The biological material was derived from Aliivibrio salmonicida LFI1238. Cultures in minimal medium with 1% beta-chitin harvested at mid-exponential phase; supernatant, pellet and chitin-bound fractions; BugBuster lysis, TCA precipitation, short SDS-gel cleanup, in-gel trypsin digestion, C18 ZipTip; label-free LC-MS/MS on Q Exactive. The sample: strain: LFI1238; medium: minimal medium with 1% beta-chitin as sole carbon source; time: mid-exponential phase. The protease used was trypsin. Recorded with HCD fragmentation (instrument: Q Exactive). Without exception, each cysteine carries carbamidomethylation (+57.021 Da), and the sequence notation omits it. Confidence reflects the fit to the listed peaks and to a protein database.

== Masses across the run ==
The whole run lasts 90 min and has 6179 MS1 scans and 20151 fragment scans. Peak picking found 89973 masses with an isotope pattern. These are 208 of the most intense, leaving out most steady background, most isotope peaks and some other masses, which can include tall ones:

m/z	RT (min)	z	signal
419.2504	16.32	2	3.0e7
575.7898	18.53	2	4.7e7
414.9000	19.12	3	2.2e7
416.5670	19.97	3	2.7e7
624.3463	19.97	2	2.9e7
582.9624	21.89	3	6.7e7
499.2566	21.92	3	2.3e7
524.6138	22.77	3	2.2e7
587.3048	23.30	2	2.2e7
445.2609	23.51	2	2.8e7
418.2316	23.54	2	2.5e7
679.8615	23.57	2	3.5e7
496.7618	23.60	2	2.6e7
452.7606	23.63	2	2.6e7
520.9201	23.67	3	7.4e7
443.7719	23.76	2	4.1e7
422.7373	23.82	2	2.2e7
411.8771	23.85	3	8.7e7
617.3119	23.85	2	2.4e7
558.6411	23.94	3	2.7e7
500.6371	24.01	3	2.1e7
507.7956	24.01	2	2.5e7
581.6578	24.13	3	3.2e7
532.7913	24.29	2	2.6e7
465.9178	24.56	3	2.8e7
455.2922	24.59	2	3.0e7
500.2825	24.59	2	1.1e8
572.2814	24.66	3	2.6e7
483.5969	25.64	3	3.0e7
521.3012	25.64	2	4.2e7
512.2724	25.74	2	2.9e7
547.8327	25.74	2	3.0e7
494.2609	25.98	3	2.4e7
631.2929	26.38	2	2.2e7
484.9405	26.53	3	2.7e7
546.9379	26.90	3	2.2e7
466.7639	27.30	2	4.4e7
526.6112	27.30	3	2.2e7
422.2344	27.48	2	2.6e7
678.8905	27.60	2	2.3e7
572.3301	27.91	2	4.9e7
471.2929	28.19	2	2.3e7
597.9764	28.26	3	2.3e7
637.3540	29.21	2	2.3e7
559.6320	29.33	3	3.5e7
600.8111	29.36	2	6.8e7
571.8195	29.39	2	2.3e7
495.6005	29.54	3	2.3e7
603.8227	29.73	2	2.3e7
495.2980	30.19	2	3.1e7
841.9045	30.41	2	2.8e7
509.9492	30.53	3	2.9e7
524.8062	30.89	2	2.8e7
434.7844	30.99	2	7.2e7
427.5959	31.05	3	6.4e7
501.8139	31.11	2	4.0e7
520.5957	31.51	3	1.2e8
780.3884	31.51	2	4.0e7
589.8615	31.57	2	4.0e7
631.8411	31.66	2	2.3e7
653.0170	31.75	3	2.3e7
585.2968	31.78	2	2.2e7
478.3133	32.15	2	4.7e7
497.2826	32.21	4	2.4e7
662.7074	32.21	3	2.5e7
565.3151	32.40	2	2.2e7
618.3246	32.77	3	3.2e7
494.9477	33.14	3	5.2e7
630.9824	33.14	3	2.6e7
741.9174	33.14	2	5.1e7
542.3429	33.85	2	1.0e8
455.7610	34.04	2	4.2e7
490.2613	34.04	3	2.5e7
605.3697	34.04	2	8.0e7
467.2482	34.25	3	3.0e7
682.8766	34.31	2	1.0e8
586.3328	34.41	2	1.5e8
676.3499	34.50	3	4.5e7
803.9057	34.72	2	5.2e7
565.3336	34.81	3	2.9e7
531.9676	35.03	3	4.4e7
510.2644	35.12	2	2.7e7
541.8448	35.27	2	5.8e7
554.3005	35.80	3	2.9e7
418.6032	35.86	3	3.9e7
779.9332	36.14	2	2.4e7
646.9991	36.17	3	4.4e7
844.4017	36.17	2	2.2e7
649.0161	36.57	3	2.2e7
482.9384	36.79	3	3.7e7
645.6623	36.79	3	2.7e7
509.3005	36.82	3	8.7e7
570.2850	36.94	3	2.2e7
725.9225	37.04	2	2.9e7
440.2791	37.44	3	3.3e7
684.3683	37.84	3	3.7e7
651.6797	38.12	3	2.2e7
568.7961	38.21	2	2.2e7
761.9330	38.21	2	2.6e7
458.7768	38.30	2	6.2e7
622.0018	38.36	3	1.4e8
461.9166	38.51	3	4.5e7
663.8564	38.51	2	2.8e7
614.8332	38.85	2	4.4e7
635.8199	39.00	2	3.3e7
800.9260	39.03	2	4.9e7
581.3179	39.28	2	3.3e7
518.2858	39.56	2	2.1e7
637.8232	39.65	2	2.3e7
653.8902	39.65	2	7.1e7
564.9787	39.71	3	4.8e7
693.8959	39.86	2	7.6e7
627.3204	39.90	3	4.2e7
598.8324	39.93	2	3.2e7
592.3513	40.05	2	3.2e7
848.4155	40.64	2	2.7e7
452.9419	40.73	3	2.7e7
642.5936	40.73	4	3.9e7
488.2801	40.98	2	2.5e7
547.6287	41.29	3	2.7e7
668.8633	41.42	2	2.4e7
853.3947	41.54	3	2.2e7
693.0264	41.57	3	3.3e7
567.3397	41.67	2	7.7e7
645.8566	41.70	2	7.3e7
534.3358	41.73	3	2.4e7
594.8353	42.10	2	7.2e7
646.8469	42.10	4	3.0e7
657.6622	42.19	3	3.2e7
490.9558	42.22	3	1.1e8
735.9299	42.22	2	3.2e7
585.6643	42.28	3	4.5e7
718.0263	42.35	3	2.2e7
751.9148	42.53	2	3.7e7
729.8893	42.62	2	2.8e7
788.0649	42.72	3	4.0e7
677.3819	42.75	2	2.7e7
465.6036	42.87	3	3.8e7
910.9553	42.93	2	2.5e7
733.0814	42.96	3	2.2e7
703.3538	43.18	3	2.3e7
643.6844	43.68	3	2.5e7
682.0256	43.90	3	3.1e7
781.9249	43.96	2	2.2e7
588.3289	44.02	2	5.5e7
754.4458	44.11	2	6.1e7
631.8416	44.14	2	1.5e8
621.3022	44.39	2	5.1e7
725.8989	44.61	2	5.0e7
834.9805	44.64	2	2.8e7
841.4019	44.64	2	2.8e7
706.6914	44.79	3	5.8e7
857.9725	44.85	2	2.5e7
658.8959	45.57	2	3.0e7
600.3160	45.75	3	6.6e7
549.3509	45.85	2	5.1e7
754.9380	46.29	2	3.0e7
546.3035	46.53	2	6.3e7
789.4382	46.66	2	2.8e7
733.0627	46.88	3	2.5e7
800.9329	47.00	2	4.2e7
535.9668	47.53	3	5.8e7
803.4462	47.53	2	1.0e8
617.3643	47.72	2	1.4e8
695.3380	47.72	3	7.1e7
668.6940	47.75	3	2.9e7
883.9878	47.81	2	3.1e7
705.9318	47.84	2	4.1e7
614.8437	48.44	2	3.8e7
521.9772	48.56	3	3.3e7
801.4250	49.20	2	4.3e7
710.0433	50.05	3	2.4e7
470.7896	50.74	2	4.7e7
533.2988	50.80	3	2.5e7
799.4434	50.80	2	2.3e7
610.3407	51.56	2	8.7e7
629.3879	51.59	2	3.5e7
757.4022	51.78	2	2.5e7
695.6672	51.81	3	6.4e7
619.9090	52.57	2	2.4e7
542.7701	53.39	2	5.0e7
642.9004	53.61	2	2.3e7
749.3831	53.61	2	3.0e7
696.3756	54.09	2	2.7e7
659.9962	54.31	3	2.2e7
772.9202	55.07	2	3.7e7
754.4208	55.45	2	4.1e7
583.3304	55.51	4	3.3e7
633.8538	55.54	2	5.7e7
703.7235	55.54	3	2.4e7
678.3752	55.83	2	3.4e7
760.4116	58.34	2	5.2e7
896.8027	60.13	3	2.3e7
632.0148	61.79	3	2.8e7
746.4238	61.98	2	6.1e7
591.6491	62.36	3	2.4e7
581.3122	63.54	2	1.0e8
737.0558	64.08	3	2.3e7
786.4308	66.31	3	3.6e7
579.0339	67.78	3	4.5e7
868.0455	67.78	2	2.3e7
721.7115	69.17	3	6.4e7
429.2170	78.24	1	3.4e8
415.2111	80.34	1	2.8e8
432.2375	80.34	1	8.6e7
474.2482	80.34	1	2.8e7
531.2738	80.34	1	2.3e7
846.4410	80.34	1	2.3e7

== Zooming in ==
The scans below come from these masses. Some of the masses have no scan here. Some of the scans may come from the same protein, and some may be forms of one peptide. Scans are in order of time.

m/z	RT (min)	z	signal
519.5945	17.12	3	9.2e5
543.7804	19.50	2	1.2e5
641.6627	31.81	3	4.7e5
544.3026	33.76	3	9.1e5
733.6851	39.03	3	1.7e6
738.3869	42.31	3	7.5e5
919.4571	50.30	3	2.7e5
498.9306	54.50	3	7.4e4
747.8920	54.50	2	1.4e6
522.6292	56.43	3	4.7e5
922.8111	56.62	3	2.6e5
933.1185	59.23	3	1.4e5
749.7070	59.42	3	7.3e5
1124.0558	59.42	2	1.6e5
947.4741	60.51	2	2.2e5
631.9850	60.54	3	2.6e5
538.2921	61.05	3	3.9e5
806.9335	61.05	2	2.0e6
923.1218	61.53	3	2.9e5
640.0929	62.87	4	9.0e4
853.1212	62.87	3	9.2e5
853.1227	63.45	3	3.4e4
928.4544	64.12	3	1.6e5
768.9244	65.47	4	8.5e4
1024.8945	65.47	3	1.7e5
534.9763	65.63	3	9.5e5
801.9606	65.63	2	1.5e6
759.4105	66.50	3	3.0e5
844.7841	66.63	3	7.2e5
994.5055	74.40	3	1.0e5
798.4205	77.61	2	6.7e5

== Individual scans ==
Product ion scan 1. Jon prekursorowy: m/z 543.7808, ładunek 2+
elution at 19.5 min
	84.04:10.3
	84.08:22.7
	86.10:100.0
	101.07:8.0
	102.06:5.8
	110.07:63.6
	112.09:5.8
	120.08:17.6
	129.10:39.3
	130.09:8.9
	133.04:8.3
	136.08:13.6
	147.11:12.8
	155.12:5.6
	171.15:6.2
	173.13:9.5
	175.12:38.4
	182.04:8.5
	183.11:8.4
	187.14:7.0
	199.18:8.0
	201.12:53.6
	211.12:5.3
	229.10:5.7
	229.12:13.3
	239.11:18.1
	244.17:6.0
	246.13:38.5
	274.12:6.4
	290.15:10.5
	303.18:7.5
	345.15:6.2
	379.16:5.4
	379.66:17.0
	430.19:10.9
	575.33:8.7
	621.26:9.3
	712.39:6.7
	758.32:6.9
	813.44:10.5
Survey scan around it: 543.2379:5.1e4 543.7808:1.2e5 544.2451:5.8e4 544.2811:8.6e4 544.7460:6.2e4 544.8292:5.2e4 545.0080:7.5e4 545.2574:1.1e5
Explained peaks: 175.12 [y1 +R], 575.33 [y4 +TLW], 712.39 [y5 +H], 813.44 [y6 +T], 274.12 [b2 +CL], 133.04 [a1], 246.13 [a2], 211.12 [int(TH-CO)], 239.11 [int(TH)], 86.10 [imm(L/I)], 110.07 [imm(H)], 112.09 [imm(R-NH3)]
What it could be: {"CLTHTLWR": 0.99}
Source protein: HTH-type transcriptional regulator IscR (iscR, B6EGX4)

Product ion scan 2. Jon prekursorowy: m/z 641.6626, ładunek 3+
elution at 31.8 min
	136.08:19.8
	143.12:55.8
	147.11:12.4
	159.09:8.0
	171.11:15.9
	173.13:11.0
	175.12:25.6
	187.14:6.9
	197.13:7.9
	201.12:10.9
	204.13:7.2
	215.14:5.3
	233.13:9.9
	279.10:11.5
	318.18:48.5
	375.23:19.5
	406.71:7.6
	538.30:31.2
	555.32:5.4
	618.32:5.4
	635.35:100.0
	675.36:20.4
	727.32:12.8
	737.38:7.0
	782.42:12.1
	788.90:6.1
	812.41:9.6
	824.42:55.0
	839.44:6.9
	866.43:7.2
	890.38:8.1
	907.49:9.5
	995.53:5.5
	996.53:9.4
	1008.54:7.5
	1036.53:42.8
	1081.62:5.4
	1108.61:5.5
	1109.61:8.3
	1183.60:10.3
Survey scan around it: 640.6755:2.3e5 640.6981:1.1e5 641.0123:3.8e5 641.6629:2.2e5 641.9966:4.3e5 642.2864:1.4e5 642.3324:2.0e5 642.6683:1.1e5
Explained peaks: no assignments
What it could be: unassigned
Seems to contain ions of: GGVSLRPGDGVIHSWLNR [z=3] - 175.12 [y1], 675.36 [y5], 812.41 [y6], 839.44 [b9], 995.53 [b11], 1108.61 [b12]

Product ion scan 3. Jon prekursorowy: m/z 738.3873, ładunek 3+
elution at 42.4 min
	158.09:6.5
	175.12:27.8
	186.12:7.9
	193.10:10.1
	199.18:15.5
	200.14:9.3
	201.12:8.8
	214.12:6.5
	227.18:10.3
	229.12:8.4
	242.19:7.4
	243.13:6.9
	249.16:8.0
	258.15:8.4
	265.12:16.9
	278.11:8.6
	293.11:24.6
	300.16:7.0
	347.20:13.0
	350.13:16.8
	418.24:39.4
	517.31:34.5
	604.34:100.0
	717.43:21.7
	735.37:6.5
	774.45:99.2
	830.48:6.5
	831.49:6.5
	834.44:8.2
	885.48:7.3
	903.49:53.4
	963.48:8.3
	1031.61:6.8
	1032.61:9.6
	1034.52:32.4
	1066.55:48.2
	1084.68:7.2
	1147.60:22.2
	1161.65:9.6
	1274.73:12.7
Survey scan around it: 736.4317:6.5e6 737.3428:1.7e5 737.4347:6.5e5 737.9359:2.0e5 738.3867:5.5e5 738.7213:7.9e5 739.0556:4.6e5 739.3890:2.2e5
Explained peaks: 175.12 [y1 +R], 347.20 [y3 +TA], 418.24 [y4 +A], 517.31 [y5 +V], 604.34 [y6 +S], 717.43 [y7 +I], 774.45 [y8 +G], 903.49 [y9 +E], 1066.55 [y10 +Y], 242.19 [b2 +LK], 735.37 [b6], 834.44 [b7 +V], 963.48 [b8 +E], 1034.52 [b9 +A], 1147.60 [b10 +I], 158.09 [y1-NH3], 885.48 [y9-H2O], 186.12 [int(NV-CO)], 201.12 [int(IS)], 214.12 [int(NV)], 229.12 [int(VE)], 258.15 [int(GIS)], 265.12 [int(EY-CO)], 278.11 [int(YN)], 293.11 [int(EY)], 300.16 [int(VEA)], 350.13 [int(YEG)]
What it could be: {"LKSEYNVEAIYEGISVATAR": 0.99}
Source protein: Peptide chain release factor 3 (prfC, B6ENF7)

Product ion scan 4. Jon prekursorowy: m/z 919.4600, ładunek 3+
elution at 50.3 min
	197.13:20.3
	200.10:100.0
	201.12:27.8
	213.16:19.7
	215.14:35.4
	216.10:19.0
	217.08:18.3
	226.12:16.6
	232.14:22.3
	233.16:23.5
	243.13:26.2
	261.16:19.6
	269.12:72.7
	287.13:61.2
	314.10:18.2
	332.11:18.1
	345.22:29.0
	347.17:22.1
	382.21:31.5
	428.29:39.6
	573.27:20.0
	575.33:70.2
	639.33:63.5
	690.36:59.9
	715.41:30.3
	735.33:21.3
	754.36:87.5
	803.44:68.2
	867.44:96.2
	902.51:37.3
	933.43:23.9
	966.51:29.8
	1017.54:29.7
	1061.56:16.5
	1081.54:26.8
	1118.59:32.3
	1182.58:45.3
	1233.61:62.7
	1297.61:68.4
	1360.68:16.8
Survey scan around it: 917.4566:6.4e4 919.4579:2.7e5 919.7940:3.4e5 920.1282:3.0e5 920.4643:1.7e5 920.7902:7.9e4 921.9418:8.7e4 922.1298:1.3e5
Explained peaks: 232.14 [y2 +GR], 345.22 [y3 +L], 639.33 [y5 +FM[Oxidation]], 754.36 [y6 +D], 867.44 [y7 +I], 966.51 [y8 +V], 1081.54 [y9 +D], 1182.58 [y10 +T], 1297.61 [y11 +D], 200.10 [b2 +AQ], 287.13 [b3 +S], 1061.56 [b10], 1360.68 [b13 +NAN], 575.33 [y5-CH4SO], 690.36 [y6-CH4SO], 803.44 [y7-CH4SO], 902.51 [y8-CH4SO], 1017.54 [y9-CH4SO], 1118.59 [y10-CH4SO], 1233.61 [y11-CH4SO], 269.12 [b3-H2O], 382.21 [b4-H2O], 197.13 [int(LT-H2O)], 201.12 [int(SL)], 213.16 [int(VI)], 215.14 [int(LT)], 216.10 [int(QS)], 217.08 [int(DT)], 233.16 [int(LF-CO)], 261.16 [int(LF)], 314.10 [int(DTD-H2O)], 332.11 [int(DTD)]
What it could be: {"AQSLFGDKLTNANVDTDVIDFM[Oxidation]LGR": 0.99}
Source protein: Glycine--tRNA ligase beta subunit (glyS, B6EGT3)

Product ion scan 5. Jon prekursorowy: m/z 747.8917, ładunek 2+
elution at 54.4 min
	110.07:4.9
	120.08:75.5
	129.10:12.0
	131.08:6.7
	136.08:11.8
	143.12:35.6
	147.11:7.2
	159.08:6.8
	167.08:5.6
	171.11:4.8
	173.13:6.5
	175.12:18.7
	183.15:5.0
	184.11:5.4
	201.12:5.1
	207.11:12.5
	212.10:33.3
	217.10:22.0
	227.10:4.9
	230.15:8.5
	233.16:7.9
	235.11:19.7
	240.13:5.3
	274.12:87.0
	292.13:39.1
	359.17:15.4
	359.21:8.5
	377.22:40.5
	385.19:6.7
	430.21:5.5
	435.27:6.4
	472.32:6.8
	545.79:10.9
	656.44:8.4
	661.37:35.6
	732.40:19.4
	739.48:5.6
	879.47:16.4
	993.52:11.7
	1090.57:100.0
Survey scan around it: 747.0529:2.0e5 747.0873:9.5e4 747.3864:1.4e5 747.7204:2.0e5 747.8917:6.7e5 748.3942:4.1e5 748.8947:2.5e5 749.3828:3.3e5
Explained peaks: 175.12 [y1 +R], 435.27 [y3 +LF], 661.37 [y5 +PE], 732.40 [y6 +A], 879.47 [y7 +F], 993.52 [y8 +N], 1090.57 [y9 +P], 545.79 [y9++], 235.11 [b2 +FS], 292.13 [b3 +G], 217.10 [b2-H2O], 274.12 [b3-H2O], 207.11 [a2], 143.12 [int(GI-CO)], 171.11 [int(GI)], 184.11 [int(PN-CO)], 212.10 [int(PN)], 227.10 [int(PE)], 359.17 [int(PNF)], 430.21 [int(PNFA)], 120.08 [imm(F)]
What it could be: {"FSGIPNFAPELFR": 0.99}
Source protein: Peptide chain release factor 3 (prfC, B6ENF7)

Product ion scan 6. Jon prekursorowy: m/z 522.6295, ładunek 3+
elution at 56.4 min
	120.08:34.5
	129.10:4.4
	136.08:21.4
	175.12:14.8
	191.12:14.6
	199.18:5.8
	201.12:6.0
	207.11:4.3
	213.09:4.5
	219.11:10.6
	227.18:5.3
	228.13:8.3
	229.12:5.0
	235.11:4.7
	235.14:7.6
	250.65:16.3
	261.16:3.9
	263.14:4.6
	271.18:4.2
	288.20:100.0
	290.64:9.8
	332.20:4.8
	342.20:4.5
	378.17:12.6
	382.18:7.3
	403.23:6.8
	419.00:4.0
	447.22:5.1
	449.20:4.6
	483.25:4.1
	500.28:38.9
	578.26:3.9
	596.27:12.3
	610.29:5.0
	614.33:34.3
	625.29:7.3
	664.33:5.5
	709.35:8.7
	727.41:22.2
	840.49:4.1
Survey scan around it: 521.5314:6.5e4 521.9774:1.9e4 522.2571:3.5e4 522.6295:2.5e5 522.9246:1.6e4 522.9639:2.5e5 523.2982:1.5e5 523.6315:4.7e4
Explained peaks: no assignments
What it could be: no reliable match

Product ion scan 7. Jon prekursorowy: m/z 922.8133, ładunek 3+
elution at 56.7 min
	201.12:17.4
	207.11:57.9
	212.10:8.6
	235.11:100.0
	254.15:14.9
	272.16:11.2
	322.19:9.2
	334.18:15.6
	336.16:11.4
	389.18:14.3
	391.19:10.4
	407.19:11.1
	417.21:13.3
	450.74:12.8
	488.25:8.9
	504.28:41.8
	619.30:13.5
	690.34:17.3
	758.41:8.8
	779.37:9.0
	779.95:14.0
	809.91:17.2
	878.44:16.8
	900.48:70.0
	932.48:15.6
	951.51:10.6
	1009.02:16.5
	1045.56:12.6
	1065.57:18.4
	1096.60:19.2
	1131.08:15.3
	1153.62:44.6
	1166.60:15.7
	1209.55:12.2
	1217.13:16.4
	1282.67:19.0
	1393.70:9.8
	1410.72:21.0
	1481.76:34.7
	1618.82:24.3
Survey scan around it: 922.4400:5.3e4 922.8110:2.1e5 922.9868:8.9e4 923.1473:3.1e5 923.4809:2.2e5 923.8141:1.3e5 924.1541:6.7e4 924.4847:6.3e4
Explained peaks: 391.19 [y3 +SER], 504.28 [y4 +I], 619.30 [y5 +D], 690.34 [y6 +A], 900.48 [y8 +PL], 450.74 [y8++], 1096.60 [y10 +PV], 1153.62 [y11 +G], 1282.67 [y12 +E], 1410.72 [y13 +Q], 1481.76 [y14 +A], 1618.82 [y15 +H], 809.91 [y15++], 951.51 [y18++ +VAL], 1009.02 [y19++ +D], 1065.57 [y20++ +L], 1131.08 [y21++ +M], 1166.60 [y22++ +A], 1217.13 [y23++ +T], 235.11 [b2 +YA], 334.18 [b3 +V], 1393.70 [y13-NH3], 417.21 [b4-H2O], 488.25 [b5-H2O], 207.11 [a2], 201.12 [int(VT)], 254.15 [int(GPV)], 272.16 [int(AVT)], 322.19 [int(ALH)]
What it could be: {"YAVTAMLDVALHAQEGPVPLADISER": 0.99}
Source protein: HTH-type transcriptional regulator IscR (iscR, B6EGX4)

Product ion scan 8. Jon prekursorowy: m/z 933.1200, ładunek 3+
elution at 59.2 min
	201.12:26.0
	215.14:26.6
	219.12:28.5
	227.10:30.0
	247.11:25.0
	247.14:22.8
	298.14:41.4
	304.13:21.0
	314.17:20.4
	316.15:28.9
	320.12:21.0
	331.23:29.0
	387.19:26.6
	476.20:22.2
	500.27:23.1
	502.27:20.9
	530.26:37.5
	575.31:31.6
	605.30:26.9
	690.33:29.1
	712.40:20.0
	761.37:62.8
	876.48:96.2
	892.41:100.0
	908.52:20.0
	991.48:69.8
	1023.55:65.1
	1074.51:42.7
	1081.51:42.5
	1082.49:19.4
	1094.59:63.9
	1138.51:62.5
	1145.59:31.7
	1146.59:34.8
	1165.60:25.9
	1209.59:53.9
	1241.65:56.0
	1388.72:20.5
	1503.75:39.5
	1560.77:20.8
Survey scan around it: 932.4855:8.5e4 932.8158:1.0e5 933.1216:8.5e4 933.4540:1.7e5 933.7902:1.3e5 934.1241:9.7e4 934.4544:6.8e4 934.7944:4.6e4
Explained peaks: 331.23 [y3 +ALK], 575.31 [y5 +DE], 690.33 [y6 +D], 761.37 [y7 +A], 892.41 [y8 +M], 991.48 [y9 +V], 1138.51 [y10 +M[Oxidation]], 314.17 [b3 +LAE], 712.40 [b6 +LRE], 908.52 [b8 +PV], 1023.55 [b9 +D], 1094.59 [b10 +A], 1241.65 [b11 +F], 1388.72 [b12 +F], 1503.75 [b13 +D], 1560.77 [b14 +G], 1074.51 [y10-CH4SO], 219.12 [int(VM[Oxidation]-CO)], 227.10 [int(EP)], 247.11 [int(VM[Oxidation])], 304.13 [int(GVM[Oxidation])], 320.12 [int(FDG)], 530.26 [int(PVDAF)]
What it could be: {"LAELREPVDAFFDGVM[Oxidation]VMADDEALK": 0.99}
Source protein: Glycine--tRNA ligase beta subunit (glyS, B6EGT3)

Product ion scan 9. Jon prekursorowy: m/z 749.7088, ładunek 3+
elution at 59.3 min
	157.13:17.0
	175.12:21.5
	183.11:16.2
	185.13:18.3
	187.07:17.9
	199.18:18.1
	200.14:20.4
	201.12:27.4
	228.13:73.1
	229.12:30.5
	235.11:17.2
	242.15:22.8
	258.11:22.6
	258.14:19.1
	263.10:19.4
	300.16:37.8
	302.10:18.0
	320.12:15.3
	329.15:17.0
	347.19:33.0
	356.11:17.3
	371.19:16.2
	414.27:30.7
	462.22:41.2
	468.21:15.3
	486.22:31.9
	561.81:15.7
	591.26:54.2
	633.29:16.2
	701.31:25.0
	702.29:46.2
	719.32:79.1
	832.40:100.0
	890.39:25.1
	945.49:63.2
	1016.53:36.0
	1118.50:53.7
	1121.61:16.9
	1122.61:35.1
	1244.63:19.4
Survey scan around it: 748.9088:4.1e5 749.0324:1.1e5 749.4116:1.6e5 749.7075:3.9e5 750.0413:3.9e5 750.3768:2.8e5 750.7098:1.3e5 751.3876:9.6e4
Explained peaks: 347.19 [y3 +AEK], 462.22 [y4 +D], 591.26 [y5 +E], 719.32 [y6 +Q], 832.40 [y7 +L], 945.49 [y8 +L], 1016.53 [y9 +A], 1244.63 [y11 +DL], 263.10 [b2 +FD], 320.12 [b3 +G], 633.29 [b6 +ELA], 890.39 [b8 +QE], 1118.50 [b10 +ID], 258.14 [y2-H2O], 701.31 [y6-H2O], 702.29 [y6-NH3], 235.11 [a2], 157.13 [int(LA-CO)], 185.13 [int(LA)], 187.07 [int(GE)], 201.12 [int(ID-CO)], 229.12 [int(ID)], 242.15 [int(LQ)], 258.11 [int(QE)], 300.16 [int(GEL)], 302.10 [int(DGE)], 329.15 [int(AQE)], 371.19 [int(QEI)], 486.22 [int(QEID)]
What it could be: {"FDGELAQEIDLALLQEDAEK": 0.99}
Source protein: Glycine--tRNA ligase beta subunit (glyS, B6EGT3)

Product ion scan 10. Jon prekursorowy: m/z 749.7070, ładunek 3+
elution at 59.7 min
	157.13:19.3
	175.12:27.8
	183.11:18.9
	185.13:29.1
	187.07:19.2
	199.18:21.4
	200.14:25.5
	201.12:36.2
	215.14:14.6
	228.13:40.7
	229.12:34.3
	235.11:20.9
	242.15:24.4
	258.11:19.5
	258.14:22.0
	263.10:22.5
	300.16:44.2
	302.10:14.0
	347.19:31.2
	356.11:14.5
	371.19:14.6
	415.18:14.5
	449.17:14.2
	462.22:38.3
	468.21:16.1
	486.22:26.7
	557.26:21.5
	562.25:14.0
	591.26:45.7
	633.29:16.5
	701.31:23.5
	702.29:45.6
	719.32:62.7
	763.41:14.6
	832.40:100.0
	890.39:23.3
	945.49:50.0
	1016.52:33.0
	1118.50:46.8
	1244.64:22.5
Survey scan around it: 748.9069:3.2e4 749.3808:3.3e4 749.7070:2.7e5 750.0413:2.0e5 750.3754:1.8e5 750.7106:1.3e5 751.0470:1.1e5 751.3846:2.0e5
The same precursor as scan 9 and at about the same time. The peaks in common include scan 9's y3, y4, y5, y6, y7, y8, y9 and y11.
Explained peaks: 347.19 [y3 +AEK], 462.22 [y4 +D], 591.26 [y5 +E], 719.32 [y6 +Q], 832.40 [y7 +L], 945.49 [y8 +L], 1016.52 [y9 +A], 1244.64 [y11 +DL], 263.10 [b2 +FD], 449.17 [b4 +GE], 562.25 [b5 +L], 633.29 [b6 +A], 890.39 [b8 +QE], 1118.50 [b10 +ID], 258.14 [y2-H2O], 701.31 [y6-H2O], 702.29 [y6-NH3], 235.11 [a2], 157.13 [int(LA-CO)], 185.13 [int(LA)], 187.07 [int(GE)], 201.12 [int(ID-CO)], 229.12 [int(ID)], 242.15 [int(LQ)], 258.11 [int(QE)], 300.16 [int(GEL)], 302.10 [int(DGE)], 371.19 [int(QEI)], 415.18 [int(DGEL)], 486.22 [int(QEID)]
What it could be: {"FDGELAQEIDLALLQEDAEK": 0.99}
Source protein: Glycine--tRNA ligase beta subunit (glyS, B6EGT3)

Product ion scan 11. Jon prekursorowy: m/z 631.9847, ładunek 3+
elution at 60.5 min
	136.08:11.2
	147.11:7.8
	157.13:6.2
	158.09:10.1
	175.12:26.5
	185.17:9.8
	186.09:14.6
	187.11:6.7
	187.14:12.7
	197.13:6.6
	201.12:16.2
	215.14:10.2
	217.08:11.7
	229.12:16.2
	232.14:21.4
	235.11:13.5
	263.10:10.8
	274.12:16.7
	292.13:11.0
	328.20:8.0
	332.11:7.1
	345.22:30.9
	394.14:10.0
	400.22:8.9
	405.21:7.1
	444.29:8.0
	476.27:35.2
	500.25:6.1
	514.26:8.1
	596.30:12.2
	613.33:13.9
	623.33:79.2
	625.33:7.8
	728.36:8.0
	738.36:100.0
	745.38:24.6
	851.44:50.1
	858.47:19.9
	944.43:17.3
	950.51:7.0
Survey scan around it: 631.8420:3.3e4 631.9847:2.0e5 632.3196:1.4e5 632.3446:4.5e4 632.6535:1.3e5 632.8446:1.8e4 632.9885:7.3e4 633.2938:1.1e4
Explained peaks: 175.12 [y1 +R], 232.14 [y2 +G], 345.22 [y3 +L], 476.27 [y4 +M], 623.33 [y5 +F], 738.36 [y6 +D], 851.44 [y7 +I], 950.51 [y8 +V], 215.14 [b2 +LT], 400.22 [b4 +NA], 514.26 [b5 +N], 613.33 [b6 +V], 728.36 [b7 +D], 944.43 [b9 +TD], 158.09 [y1-NH3], 328.20 [y3-NH3], 197.13 [b2-H2O], 596.30 [b6-NH3], 187.14 [a2], 186.09 [int(NA)], 201.12 [int(ID-CO)], 217.08 [int(DT)], 229.12 [int(ID)], 235.11 [int(DF-CO)], 263.10 [int(DF)], 332.11 [int(DTD)], 394.14 [int(DFM)]
What it could be: {"LTNANVDTDVIDFMLGR": 0.99}
Source protein: Glycine--tRNA ligase beta subunit (glyS, B6EGT3)

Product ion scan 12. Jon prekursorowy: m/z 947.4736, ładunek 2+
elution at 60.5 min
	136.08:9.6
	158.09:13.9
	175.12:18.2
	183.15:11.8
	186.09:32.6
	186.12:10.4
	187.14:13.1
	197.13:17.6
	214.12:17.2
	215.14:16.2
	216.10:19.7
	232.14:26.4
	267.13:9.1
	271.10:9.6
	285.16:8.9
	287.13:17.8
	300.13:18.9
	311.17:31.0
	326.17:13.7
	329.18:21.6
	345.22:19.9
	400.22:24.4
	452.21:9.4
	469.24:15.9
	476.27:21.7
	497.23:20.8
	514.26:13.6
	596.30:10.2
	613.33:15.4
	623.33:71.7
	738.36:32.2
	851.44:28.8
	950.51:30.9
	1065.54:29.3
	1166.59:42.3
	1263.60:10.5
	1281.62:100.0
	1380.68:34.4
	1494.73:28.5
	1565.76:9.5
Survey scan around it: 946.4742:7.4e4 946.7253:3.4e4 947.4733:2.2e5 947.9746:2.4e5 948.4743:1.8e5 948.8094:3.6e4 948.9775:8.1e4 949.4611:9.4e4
The same neutral mass as scan 11, at another charge and at about the same time. Recurring here: scan 11's y1, y2, y3, y4, y5, y6, y7 and y8.
Explained peaks: 175.12 [y1 +R], 232.14 [y2 +G], 345.22 [y3 +L], 476.27 [y4 +M], 623.33 [y5 +F], 738.36 [y6 +D], 851.44 [y7 +I], 950.51 [y8 +V], 1065.54 [y9 +D], 1166.59 [y10 +T], 1281.62 [y11 +D], 1380.68 [y12 +V], 1494.73 [y13 +N], 1565.76 [y14 +A], 215.14 [b2 +LT], 329.18 [b3 +N], 400.22 [b4 +A], 514.26 [b5 +N], 613.33 [b6 +V], 158.09 [y1-NH3], 1263.60 [y11-H2O], 197.13 [b2-H2O], 311.17 [b3-H2O], 497.23 [b5-NH3], 596.30 [b6-NH3], 187.14 [a2], 186.09 [int(NA)], 186.12 [int(NV-CO)], 214.12 [int(NV)], 216.10 [int(TN)], 285.16 [int(ANV)], 287.13 [int(TNA)], 300.13 [int(NAN)]
What it could be: {"LTNANVDTDVIDFMLGR": 0.99}
Source protein: Glycine--tRNA ligase beta subunit (glyS, B6EGT3)

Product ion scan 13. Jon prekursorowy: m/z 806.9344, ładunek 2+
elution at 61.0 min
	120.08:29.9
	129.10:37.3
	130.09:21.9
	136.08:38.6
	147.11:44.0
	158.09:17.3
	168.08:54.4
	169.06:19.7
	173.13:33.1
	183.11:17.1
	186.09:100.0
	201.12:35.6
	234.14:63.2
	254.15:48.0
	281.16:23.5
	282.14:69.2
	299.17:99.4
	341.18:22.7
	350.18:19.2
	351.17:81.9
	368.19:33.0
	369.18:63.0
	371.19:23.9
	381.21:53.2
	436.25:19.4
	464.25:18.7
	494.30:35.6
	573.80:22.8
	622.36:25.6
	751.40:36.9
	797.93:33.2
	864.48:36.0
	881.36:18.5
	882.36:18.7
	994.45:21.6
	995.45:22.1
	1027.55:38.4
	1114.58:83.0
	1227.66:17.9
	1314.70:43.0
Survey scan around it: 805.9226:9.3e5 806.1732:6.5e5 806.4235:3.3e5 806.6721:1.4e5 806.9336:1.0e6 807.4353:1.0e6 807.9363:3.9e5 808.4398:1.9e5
Explained peaks: 147.11 [y1 +K], 234.14 [y2 +S], 381.21 [y3 +F], 494.30 [y4 +L], 622.36 [y5 +Q], 751.40 [y6 +E], 864.48 [y7 +L], 1027.55 [y8 +Y], 1114.58 [y9 +S], 1227.66 [y10 +L], 1314.70 [y11 +S], 186.09 [b2 +QG], 299.17 [b3 +I], 129.10 [y1-H2O], 130.09 [y1-NH3], 168.08 [b2-H2O], 169.06 [b2-NH3], 281.16 [b3-H2O], 282.14 [b3-NH3], 368.19 [b4-H2O], 369.18 [b4-NH3], 158.09 [a2], 797.93 [p-H2O++], 173.13 [int(IS-CO)], 183.11 [int(IS-H2O)], 201.12 [int(IS)], 371.19 [int(LEQ)], 120.08 [imm(F)], 136.08 [imm(Y)]
What it could be: {"QGISLSYLEQLFSK": 0.99}
Source protein: HTH-type transcriptional regulator IscR (iscR, B6EGX4)

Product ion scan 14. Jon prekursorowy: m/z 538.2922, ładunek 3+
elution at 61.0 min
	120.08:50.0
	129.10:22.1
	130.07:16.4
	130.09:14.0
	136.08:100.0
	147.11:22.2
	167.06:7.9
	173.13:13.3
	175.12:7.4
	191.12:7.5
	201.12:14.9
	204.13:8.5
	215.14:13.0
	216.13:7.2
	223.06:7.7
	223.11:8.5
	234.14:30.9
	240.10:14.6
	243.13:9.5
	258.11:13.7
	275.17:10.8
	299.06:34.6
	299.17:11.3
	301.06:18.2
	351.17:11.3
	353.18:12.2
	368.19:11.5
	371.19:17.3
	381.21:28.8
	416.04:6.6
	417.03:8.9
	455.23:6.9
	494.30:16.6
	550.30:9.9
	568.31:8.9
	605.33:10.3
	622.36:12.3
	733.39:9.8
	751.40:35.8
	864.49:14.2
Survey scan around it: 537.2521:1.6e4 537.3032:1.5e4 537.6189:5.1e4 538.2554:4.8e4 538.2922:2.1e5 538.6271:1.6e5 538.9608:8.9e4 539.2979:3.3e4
The same neutral mass as scan 13, in a different charge state and at about the same time. Shared peaks include that scan's b3, y1, y2, y3, y4, y5, y6 and y7.
Explained peaks: 147.11 [y1 +K], 234.14 [y2 +S], 381.21 [y3 +F], 494.30 [y4 +L], 622.36 [y5 +Q], 751.40 [y6 +E], 864.49 [y7 +L], 299.17 [b3 +QGI], 129.10 [y1-H2O], 130.09 [y1-NH3], 216.13 [y2-H2O], 605.33 [y5-NH3], 733.39 [y6-H2O], 368.19 [b4-H2O], 568.31 [b6-H2O], 173.13 [int(IS-CO)], 201.12 [int(IS)], 215.14 [int(LE-CO)], 240.10 [int(EQ-H2O)], 243.13 [int(LE)], 258.11 [int(EQ)], 353.18 [int(LEQ-H2O)], 371.19 [int(LEQ)], 120.08 [imm(F)], 136.08 [imm(Y)]
What it could be: {"QGISLSYLEQLFSK": 0.99}
Source protein: HTH-type transcriptional regulator IscR (iscR, B6EGX4)

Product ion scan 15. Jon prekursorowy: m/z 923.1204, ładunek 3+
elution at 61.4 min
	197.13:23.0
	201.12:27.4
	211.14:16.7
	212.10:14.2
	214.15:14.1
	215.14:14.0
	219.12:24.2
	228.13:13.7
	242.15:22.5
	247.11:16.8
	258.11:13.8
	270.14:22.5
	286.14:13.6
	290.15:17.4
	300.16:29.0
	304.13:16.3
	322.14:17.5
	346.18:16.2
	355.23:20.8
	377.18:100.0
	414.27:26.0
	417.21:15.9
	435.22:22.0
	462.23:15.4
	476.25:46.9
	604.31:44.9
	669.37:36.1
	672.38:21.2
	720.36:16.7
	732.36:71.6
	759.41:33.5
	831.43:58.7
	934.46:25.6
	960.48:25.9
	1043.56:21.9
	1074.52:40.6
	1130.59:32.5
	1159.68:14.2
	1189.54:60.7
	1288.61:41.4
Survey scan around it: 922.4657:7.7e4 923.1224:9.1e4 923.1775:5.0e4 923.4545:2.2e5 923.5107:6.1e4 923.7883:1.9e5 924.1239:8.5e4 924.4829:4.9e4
Explained peaks: 290.15 [y2 +DR], 377.18 [y3 +S], 476.25 [y4 +V], 604.31 [y5 +Q], 732.36 [y6 +Q], 831.43 [y7 +V], 960.48 [y8 +E], 1074.52 [y9 +N], 1189.54 [y10 +D], 1288.61 [y11 +V], 201.12 [b2 +IS], 435.22 [b4 +SF], 720.36 [b7 +LDG], 270.14 [b3-H2O], 417.21 [b4-H2O], 219.12 [int(M[Oxidation]V-CO)], 228.13 [int(VQ)], 247.11 [int(M[Oxidation]V)], 286.14 [int(LDG)], 300.16 [int(LGE)], 304.13 [int(SSF-H2O)], 322.14 [int(SSF)]
What it could be: {"ISSFLDGISLGELM[Oxidation]VDNEVQQVSDR": 0.99}
Source protein: HTH-type transcriptional regulator IscR (iscR, B6EGX4)

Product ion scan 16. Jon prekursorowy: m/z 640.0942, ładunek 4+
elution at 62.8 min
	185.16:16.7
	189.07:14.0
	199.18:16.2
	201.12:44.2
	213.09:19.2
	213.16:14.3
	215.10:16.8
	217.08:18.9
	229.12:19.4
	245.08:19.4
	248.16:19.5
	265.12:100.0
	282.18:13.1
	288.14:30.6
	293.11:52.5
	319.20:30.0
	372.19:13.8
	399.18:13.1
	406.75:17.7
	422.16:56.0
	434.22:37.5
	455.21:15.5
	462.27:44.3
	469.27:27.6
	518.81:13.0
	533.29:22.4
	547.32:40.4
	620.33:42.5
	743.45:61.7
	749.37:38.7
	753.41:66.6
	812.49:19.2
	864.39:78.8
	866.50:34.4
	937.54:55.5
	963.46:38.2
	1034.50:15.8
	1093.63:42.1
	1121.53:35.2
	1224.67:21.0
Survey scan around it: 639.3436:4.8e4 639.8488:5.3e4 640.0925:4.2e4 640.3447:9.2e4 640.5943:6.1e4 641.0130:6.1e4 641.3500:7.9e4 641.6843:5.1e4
Explained peaks: 248.16 [y2 +TK], 319.20 [y3 +A], 434.22 [y4 +D], 533.29 [y5 +V], 620.33 [y6 +S], 749.37 [y7 +E], 864.39 [y8 +D], 963.46 [y9 +V], 1034.50 [y10 +A], 1121.53 [y11 +S], 753.41 [b7], 866.50 [b8 +I], 937.54 [b9 +A], 469.27 [b9++], 518.81 [b10++ +V], 1093.63 [b11 +G], 547.32 [b11++], 1224.67 [b12 +M], 185.16 [int(VI-CO)], 189.07 [int(GM)], 201.12 [int(IS)], 213.09 [int(PD)], 213.16 [int(VI)], 215.10 [int(VD)], 217.08 [int(ES)], 245.08 [int(DE)], 288.14 [int(VGM)], 455.21 [int(PDEI)]
What it could be: {"LGLKPDEIAVGMVISAVDESVDATK": 0.99}
Source protein: HTH-type transcriptional regulator IscR (iscR, B6EGX4)

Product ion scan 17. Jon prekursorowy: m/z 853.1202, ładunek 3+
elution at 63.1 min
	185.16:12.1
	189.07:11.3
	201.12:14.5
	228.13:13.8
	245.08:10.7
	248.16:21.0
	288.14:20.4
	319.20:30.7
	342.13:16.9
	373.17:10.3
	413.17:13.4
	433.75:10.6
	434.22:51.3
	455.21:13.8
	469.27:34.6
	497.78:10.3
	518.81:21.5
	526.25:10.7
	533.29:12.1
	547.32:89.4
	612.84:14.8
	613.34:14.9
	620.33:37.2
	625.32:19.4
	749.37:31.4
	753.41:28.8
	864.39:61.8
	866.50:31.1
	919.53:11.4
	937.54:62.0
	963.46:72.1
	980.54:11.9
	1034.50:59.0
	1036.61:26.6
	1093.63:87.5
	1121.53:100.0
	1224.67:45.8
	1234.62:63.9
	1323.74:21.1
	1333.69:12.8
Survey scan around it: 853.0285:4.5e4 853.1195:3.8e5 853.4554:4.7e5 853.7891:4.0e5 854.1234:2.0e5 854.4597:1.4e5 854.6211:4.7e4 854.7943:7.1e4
Same neutral mass as scan 16, at another charge and at about the same time. Shared peaks include that scan's y4, y5, y6, y7, y8, y9, y10 and y11.
Explained peaks: 248.16 [y2 +TK], 319.20 [y3 +A], 434.22 [y4 +D], 533.29 [y5 +V], 620.33 [y6 +S], 749.37 [y7 +E], 864.39 [y8 +D], 963.46 [y9 +V], 1034.50 [y10 +A], 1121.53 [y11 +S], 1234.62 [y12 +I], 1333.69 [y13 +V], 753.41 [b7], 866.50 [b8 +I], 433.75 [b8++], 937.54 [b9 +A], 469.27 [b9++], 1036.61 [b10 +V], 518.81 [b10++], 1093.63 [b11 +G], 547.32 [b11++], 1224.67 [b12 +M], 612.84 [b12++], 1323.74 [b13 +V], 919.53 [b9-H2O], 189.07 [int(GM)], 201.12 [int(IS)], 228.13 [int(AVG)], 245.08 [int(DE)], 288.14 [int(VGM)], 342.13 [int(PDE)], 373.17 [int(SAVD)], 455.21 [int(PDEI)], 526.25 [int(PDEIA)], 625.32 [int(PDEIAV)], 613.34 [b12++ 13C]
What it could be: {"LGLKPDEIAVGMVISAVDESVDATK": 0.99}
Source protein: HTH-type transcriptional regulator IscR (iscR, B6EGX4)

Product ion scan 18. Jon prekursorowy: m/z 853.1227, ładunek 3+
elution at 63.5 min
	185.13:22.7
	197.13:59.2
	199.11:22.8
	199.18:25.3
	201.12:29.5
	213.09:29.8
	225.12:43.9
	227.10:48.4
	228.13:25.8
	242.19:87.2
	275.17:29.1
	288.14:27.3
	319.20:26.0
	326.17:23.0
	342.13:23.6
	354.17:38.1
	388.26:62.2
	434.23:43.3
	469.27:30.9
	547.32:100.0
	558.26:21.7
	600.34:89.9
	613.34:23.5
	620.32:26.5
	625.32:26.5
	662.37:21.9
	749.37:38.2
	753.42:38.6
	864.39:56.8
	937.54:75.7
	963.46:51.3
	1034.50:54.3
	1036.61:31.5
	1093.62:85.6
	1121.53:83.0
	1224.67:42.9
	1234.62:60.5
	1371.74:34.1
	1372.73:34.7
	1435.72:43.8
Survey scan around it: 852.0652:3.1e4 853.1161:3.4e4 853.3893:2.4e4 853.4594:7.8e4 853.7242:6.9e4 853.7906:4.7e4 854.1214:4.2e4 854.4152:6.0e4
The same neutral mass as scan 16, in a different charge state. The peaks in common include scan 16's y3, y4, y6, y7, y8, y9, y10 and y11.
Explained peaks: 319.20 [y3 +ATK], 434.23 [y4 +D], 620.32 [y6 +SV], 749.37 [y7 +E], 864.39 [y8 +D], 963.46 [y9 +V], 1034.50 [y10 +A], 1121.53 [y11 +S], 1234.62 [y12 +I], 753.42 [b7], 937.54 [b9 +IA], 469.27 [b9++], 1036.61 [b10 +V], 1093.62 [b11 +G], 547.32 [b11++], 1224.67 [b12 +M], 662.37 [b13++ +V], 185.13 [int(IA)], 201.12 [int(IS)], 213.09 [int(PD)], 228.13 [int(AVG)], 242.19 [int(LK)], 288.14 [int(VGM)], 342.13 [int(PDE)], 625.32 [int(PDEIAV)]
What it could be: {"LGLKPDEIAVGMVISAVDESVDATK": 0.99}
Source protein: HTH-type transcriptional regulator IscR (iscR, B6EGX4)

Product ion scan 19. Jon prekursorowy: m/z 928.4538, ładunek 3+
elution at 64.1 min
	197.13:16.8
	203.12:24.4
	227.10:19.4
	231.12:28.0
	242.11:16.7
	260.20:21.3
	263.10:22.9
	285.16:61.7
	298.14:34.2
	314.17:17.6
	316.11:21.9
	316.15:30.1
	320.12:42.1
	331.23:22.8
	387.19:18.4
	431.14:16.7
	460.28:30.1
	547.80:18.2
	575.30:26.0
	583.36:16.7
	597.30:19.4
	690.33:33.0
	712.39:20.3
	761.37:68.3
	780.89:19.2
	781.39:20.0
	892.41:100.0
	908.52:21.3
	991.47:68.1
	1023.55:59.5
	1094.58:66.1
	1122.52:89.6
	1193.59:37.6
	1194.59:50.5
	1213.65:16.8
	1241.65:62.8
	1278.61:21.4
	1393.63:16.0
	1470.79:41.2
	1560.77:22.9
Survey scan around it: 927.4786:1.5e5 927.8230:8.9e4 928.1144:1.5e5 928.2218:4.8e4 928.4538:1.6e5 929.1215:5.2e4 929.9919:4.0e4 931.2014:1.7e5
Explained peaks: 260.20 [y2 +LK], 331.23 [y3 +A], 460.28 [y4 +E], 575.30 [y5 +D], 690.33 [y6 +D], 761.37 [y7 +A], 892.41 [y8 +M], 991.47 [y9 +V], 1122.52 [y10 +M], 1278.61 [y12 +GV], 1393.63 [y13 +D], 314.17 [b3 +LAE], 583.36 [b5 +LR], 712.39 [b6 +E], 908.52 [b8 +PV], 1023.55 [b9 +D], 1094.58 [b10 +A], 547.80 [b10++], 1241.65 [b11 +F], 1560.77 [b14 +FDG], 780.89 [b14++], 1213.65 [a11], 197.13 [int(PV)], 203.12 [int(VM-CO)], 227.10 [int(EP)], 231.12 [int(VM)], 263.10 [int(FD)], 316.11 [int(DEA)], 320.12 [int(FDG)], 431.14 [int(ADDE)], 781.39 [b14++ 13C]
What it could be: {"LAELREPVDAFFDGVMVMADDEALK picked at isotope +2": 0.99}
Source protein: Glycine--tRNA ligase beta subunit (glyS, B6EGT3)

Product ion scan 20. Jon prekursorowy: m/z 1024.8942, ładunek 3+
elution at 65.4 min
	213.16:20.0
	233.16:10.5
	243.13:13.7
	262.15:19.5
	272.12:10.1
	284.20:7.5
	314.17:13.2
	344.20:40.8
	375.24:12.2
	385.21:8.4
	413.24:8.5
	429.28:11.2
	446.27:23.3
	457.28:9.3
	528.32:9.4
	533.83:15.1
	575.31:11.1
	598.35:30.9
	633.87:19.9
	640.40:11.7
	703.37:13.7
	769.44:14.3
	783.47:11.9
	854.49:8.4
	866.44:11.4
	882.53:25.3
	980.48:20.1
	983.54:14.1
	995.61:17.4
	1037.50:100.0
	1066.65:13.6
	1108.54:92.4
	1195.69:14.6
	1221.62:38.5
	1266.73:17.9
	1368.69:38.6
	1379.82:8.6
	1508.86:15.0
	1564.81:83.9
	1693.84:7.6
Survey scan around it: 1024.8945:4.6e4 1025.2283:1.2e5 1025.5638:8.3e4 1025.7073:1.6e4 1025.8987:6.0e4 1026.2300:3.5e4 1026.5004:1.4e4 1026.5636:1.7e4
Explained peaks: 262.15 [y2 +SR], 375.24 [y3 +L], 446.27 [y4 +A], 575.31 [y5 +E], 703.37 [y6 +Q], 866.44 [y7 +Y], 980.48 [y8 +N], 1037.50 [y9 +G], 1108.54 [y10 +A], 1221.62 [y11 +I], 1368.69 [y12 +F], 1564.81 [y14 +PV], 1693.84 [y15 +E], 213.16 [b2 +VL], 284.20 [b3 +A], 413.24 [b4 +E], 640.40 [b6 +KV], 769.44 [b7 +E], 882.53 [b8 +I], 995.61 [b9 +L], 1066.65 [b10 +A], 533.83 [b10++], 1195.69 [b11 +E], 598.35 [b11++], 1266.73 [b12 +A], 633.87 [b12++], 1379.82 [b13 +L], 1508.86 [b14 +E], 243.13 [int(EI)], 272.12 [int(AEA)], 314.17 [int(LAE)], 344.20 [int(PVF)], 385.21 [int(LAEA)], 457.28 [int(PVFI)], 528.32 [int(PVFIA)]
What it could be: {"VLAEKVEILAEALEPVFIAGNYQEALSR": 0.99}
Source protein: Glycine--tRNA ligase beta subunit (glyS, B6EGT3)

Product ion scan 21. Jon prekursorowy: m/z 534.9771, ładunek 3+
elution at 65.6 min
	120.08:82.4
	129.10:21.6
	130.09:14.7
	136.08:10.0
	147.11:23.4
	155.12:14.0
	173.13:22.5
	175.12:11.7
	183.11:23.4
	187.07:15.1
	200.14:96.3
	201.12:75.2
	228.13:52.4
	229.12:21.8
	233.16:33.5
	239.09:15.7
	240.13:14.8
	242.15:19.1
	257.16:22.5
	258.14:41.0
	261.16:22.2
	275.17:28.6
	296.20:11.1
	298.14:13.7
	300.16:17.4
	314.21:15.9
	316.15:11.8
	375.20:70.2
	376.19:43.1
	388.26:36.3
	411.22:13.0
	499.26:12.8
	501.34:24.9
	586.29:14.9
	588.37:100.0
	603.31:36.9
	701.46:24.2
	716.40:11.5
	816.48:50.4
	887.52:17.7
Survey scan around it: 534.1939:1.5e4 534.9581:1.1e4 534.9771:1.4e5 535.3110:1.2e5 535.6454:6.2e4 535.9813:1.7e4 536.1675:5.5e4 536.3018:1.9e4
Explained peaks: 147.11 [y1 +K], 275.17 [y2 +Q], 388.26 [y3 +L], 501.34 [y4 +L], 588.37 [y5 +S], 701.46 [y6 +I], 816.48 [y7 +D], 887.52 [y8 +A], 228.13 [b2 +NL], 375.20 [b3 +F], 603.31 [b5 +LD], 716.40 [b6 +I], 129.10 [y1-H2O], 130.09 [y1-NH3], 257.16 [y2-H2O], 258.14 [y2-NH3], 586.29 [b5-NH3], 200.14 [a2], 173.13 [int(IS-CO)], 183.11 [int(IS-H2O)], 187.07 [int(AD)], 201.12 [int(IS)], 229.12 [int(LD)], 233.16 [int(LF-CO)], 242.15 [int(LQ)], 261.16 [int(LF)], 296.20 [int(ISL-H2O)], 298.14 [int(DIS-H2O)], 300.16 [int(DIA)], 314.21 [int(ISL)], 316.15 [int(DIS)], 376.19 [int(FLD)], 120.08 [imm(F)]
What it could be: {"NLFLDIADISLLQK": 0.99}
Source protein: Glycine--tRNA ligase beta subunit (glyS, B6EGT3)

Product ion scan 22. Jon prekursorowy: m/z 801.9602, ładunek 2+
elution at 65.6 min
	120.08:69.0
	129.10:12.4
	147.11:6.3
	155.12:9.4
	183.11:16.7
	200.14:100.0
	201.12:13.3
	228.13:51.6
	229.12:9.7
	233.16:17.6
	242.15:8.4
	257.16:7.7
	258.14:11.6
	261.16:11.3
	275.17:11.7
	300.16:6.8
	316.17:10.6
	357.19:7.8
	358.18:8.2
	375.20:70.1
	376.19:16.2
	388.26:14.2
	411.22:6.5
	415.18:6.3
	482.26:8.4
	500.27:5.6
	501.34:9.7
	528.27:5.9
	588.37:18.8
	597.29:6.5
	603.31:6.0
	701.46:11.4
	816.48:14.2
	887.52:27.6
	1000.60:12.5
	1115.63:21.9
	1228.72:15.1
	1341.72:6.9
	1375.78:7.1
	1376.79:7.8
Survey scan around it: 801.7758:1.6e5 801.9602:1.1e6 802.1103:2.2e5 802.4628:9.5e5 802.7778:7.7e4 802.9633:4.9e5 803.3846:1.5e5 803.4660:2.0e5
Same neutral mass as scan 21, at another charge and at about the same time. Recurring here: that scan's y1, y2, y3, y4, y5, y6, y7 and y8.
Explained peaks: 147.11 [y1 +K], 275.17 [y2 +Q], 388.26 [y3 +L], 501.34 [y4 +L], 588.37 [y5 +S], 701.46 [y6 +I], 816.48 [y7 +D], 887.52 [y8 +A], 1000.60 [y9 +I], 1115.63 [y10 +D], 1228.72 [y11 +L], 1375.78 [y12 +F], 228.13 [b2 +NL], 375.20 [b3 +F], 603.31 [b5 +LD], 129.10 [y1-H2O], 257.16 [y2-H2O], 258.14 [y2-NH3], 357.19 [b3-H2O], 358.18 [b3-NH3], 200.14 [a2], 183.11 [int(IS-H2O)], 201.12 [int(IS)], 229.12 [int(LD)], 233.16 [int(LF-CO)], 242.15 [int(LQ)], 261.16 [int(LF)], 300.16 [int(DIA)], 376.19 [int(FLD)], 415.18 [int(DIAD)], 120.08 [imm(F)], 1376.79 [y12 13C]
What it could be: {"NLFLDIADISLLQK": 0.99}
Source protein: Glycine--tRNA ligase beta subunit (glyS, B6EGT3)

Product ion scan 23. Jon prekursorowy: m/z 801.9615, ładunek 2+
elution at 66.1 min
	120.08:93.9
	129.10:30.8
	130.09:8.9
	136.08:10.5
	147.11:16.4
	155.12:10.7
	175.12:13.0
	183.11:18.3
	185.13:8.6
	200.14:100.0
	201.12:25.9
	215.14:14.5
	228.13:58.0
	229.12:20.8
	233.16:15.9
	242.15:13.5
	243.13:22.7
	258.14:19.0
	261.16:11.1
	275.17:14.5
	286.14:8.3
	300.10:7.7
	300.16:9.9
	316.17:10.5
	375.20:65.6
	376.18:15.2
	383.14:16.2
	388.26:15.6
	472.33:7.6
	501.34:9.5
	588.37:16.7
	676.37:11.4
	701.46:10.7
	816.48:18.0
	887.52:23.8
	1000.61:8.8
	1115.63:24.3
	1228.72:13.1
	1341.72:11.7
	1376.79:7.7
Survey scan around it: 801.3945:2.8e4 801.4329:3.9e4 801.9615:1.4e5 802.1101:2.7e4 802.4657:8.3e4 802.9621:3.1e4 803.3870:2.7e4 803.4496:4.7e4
The same neutral mass as scan 21, at another charge. Shared peaks include that scan's y1, y2, y3, y4, y5, y6, y7 and y8.
Explained peaks: 147.11 [y1 +K], 275.17 [y2 +Q], 388.26 [y3 +L], 501.34 [y4 +L], 588.37 [y5 +S], 701.46 [y6 +I], 816.48 [y7 +D], 887.52 [y8 +A], 1000.61 [y9 +I], 1115.63 [y10 +D], 1228.72 [y11 +L], 228.13 [b2 +NL], 375.20 [b3 +F], 129.10 [y1-H2O], 130.09 [y1-NH3], 258.14 [y2-NH3], 200.14 [a2], 183.11 [int(IS-H2O)], 185.13 [int(IA)], 201.12 [int(IS)], 229.12 [int(LD)], 233.16 [int(LF-CO)], 242.15 [int(LQ)], 261.16 [int(LF)], 300.16 [int(DIA)], 376.18 [int(FLD)], 120.08 [imm(F)]
What it could be: {"NLFLDIADISLLQK": 0.99}
Source protein: Glycine--tRNA ligase beta subunit (glyS, B6EGT3)

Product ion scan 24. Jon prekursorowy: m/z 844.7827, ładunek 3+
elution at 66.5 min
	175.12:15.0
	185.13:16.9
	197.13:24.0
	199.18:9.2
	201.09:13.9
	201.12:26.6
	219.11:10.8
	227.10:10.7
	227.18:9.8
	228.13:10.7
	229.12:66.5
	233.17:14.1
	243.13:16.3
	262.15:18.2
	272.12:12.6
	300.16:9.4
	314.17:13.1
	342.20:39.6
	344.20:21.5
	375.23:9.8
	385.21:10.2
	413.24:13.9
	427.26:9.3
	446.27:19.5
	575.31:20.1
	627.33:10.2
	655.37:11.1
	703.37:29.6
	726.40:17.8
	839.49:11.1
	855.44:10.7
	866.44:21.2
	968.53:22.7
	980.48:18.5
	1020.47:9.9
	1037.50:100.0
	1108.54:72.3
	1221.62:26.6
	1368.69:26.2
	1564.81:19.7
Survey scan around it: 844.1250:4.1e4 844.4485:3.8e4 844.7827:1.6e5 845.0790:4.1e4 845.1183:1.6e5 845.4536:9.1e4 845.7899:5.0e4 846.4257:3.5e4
Against scan 20, this peptide measures about 540.33 Da lighter. The peaks in common include scan 20's y6, y7, y8, y9, y10, y11, y12 and y14. Moved by the same mass: scan 20's b8 to 342.20 (b3 here), b11 to 655.37 (b6 here), b12 to 726.40 (b7 here), b13 to 839.49 (b8 here), b14 to 968.53 (b9 here).
Explained peaks: 175.12 [y1 +R], 262.15 [y2 +S], 375.23 [y3 +L], 446.27 [y4 +A], 575.31 [y5 +E], 703.37 [y6 +Q], 866.44 [y7 +Y], 980.48 [y8 +N], 1037.50 [y9 +G], 1108.54 [y10 +A], 1221.62 [y11 +I], 1368.69 [y12 +F], 1564.81 [y14 +PV], 229.12 [b2 +VE], 342.20 [b3 +I], 655.37 [b6 +LAE], 726.40 [b7 +A], 839.49 [b8 +L], 968.53 [b9 +E], 1020.47 [y9-NH3], 201.12 [a2], 185.13 [int(LA)], 197.13 [int(PV)], 199.18 [int(IL-CO)], 201.09 [int(AE)], 227.10 [int(EP)], 227.18 [int(IL)], 243.13 [int(EI)], 272.12 [int(AEA)], 314.17 [int(LAE)], 344.20 [int(PVF)], 385.21 [int(LAEA)], 427.26 [int(EILA)]
What it could be: {"VEILAEALEPVFIAGNYQEALSR": 0.99}
Source protein: Glycine--tRNA ligase beta subunit (glyS, B6EGT3)

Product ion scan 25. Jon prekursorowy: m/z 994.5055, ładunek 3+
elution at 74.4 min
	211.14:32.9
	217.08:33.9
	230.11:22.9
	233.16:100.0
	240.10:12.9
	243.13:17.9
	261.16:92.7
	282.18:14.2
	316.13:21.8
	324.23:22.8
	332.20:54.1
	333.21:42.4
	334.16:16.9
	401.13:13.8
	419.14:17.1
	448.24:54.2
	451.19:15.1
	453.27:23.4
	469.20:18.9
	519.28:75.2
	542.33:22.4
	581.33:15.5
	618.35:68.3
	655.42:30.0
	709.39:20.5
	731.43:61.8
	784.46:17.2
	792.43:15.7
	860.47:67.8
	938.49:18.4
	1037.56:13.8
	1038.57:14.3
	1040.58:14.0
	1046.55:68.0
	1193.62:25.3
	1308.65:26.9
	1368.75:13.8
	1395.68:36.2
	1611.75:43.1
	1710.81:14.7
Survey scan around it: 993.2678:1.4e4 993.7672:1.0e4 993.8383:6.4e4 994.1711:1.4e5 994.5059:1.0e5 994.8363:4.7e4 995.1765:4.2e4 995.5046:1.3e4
Explained peaks: no assignments
What it could be: no confident match
Seems to contain ions of: FIAPLLEQQTQVSESDFWEIVADSVK [z=3] - 261.16 [b2], 332.20 [b3], 333.21 [y3], 448.24 [y4], 519.28 [y5], 542.33 [b5], 618.35 [y6], 655.42 [b6], 731.43 [y7], 784.46 [b7], 860.47 [y8], 1040.58 [b9], 1046.55 [y9], 1193.62 [y10], 1308.65 [y11], 1368.75 [b12], 1395.68 [y12], 1611.75 [y14], 1710.81 [y15]

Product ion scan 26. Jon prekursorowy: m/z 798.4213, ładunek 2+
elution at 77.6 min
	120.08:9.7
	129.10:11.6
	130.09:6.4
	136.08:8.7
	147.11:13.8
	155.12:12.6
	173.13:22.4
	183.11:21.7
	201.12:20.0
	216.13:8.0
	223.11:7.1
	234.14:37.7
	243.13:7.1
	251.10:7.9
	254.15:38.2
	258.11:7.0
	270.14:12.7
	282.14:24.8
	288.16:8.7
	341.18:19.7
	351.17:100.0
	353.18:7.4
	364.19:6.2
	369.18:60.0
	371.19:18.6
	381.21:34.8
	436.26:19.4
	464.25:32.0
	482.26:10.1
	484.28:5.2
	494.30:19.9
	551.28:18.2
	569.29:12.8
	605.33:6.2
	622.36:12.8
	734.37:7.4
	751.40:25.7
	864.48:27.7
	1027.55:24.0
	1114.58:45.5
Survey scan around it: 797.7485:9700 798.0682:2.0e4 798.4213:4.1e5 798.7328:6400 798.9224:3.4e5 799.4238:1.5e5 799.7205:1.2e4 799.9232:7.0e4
Relative to scan 13, the neutral mass is about 17.03 Da lighter. Recurring here: scan 13's y2, y3, y4, y5, y6, y7, y8 and y9. Moved by the same mass: that scan's b3 to 282.14.
Explained peaks: 147.11 [y1 +K], 234.14 [y2 +S], 381.21 [y3 +F], 494.30 [y4 +L], 622.36 [y5 +Q], 751.40 [y6 +E], 864.48 [y7 +L], 1027.55 [y8 +Y], 1114.58 [y9 +S], 282.14 [b3 +[Gln->pyro-Glu]-QGI], 369.18 [b4 +S], 482.26 [b5 +L], 569.29 [b6 +S], 129.10 [y1-H2O], 130.09 [y1-NH3], 216.13 [y2-H2O], 364.19 [y3-NH3], 605.33 [y5-NH3], 734.37 [y6-NH3], 351.17 [b4-H2O], 464.25 [b5-H2O], 551.28 [b6-H2O], 254.15 [a3], 341.18 [a4], 173.13 [int(IS-CO)], 183.11 [int(IS-H2O)], 201.12 [int(IS)], 223.11 [int(SY-CO)], 243.13 [int(LE)], 251.10 [int(SY)], 258.11 [int(EQ)], 270.14 [int(SLS-H2O)], 288.16 [int(SLS)], 353.18 [int(LEQ-H2O)], 371.19 [int(LEQ)], 484.28 [int(LEQL)], 120.08 [imm(F)], 136.08 [imm(Y)]
What it could be: {"[Gln->pyro-Glu]-QGISLSYLEQLFSK": 0.99}
Source protein: HTH-type transcriptional regulator IscR (iscR, B6EGX4)

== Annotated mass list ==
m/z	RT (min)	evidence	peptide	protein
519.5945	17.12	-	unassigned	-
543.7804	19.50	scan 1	CLTHTLWR	iscR
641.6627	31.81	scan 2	unassigned	-
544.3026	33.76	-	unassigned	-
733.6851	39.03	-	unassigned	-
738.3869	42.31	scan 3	LKSEYNVEAIYEGISVATAR	prfC
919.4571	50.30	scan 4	AQSLFGDKLTNANVDTDVIDFM[Oxidation]LGR	glyS
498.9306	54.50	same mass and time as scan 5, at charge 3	FSGIPNFAPELFR	prfC
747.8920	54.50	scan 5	FSGIPNFAPELFR	prfC
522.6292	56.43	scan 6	unassigned	-
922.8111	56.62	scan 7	YAVTAMLDVALHAQEGPVPLADISER	iscR
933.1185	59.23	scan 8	LAELREPVDAFFDGVM[Oxidation]VMADDEALK	glyS
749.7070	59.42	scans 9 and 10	FDGELAQEIDLALLQEDAEK	glyS
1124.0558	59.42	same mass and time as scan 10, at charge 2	FDGELAQEIDLALLQEDAEK	glyS
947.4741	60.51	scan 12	LTNANVDTDVIDFMLGR	glyS
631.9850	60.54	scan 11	LTNANVDTDVIDFMLGR	glyS
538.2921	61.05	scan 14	QGISLSYLEQLFSK	iscR
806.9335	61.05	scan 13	QGISLSYLEQLFSK	iscR
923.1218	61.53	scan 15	ISSFLDGISLGELM[Oxidation]VDNEVQQVSDR	iscR
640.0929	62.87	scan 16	LGLKPDEIAVGMVISAVDESVDATK	iscR
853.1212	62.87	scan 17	LGLKPDEIAVGMVISAVDESVDATK	iscR
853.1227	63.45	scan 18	LGLKPDEIAVGMVISAVDESVDATK	iscR
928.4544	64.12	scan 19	LAELREPVDAFFDGVMVMADDEALK picked at isotope +2	glyS
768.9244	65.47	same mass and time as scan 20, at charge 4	VLAEKVEILAEALEPVFIAGNYQEALSR	glyS
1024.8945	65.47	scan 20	VLAEKVEILAEALEPVFIAGNYQEALSR	glyS
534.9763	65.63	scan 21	NLFLDIADISLLQK	glyS
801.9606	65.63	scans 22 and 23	NLFLDIADISLLQK	glyS
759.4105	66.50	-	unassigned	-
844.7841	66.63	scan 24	VEILAEALEPVFIAGNYQEALSR	glyS
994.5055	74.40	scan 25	unassigned	-
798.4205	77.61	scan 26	[Gln->pyro-Glu]-QGISLSYLEQLFSK	iscR

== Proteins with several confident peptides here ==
- Scans 1, 7, 13, 14, 15, 16, 17, 18 and 26: 5 peptides of HTH-type transcriptional regulator IscR (iscR, B6EGX4). These scans cover residues 9-48, 67-91, 104-111 and 117-141 of its 168 residues.
- Scans 3 and 5: 2 peptides of Peptide chain release factor 3 (prfC, B6ENF7). These scans cover residues 384-396 and 450-469 of its 526 residues.
- Scans 4, 8, 9, 10, 11, 12, 19, 20, 21, 22, 23 and 24: 7 peptides of Glycine--tRNA ligase beta subunit (glyS, B6EGT3). These scans cover residues 505-529, 591-663 and 675-688 of its 688 residues.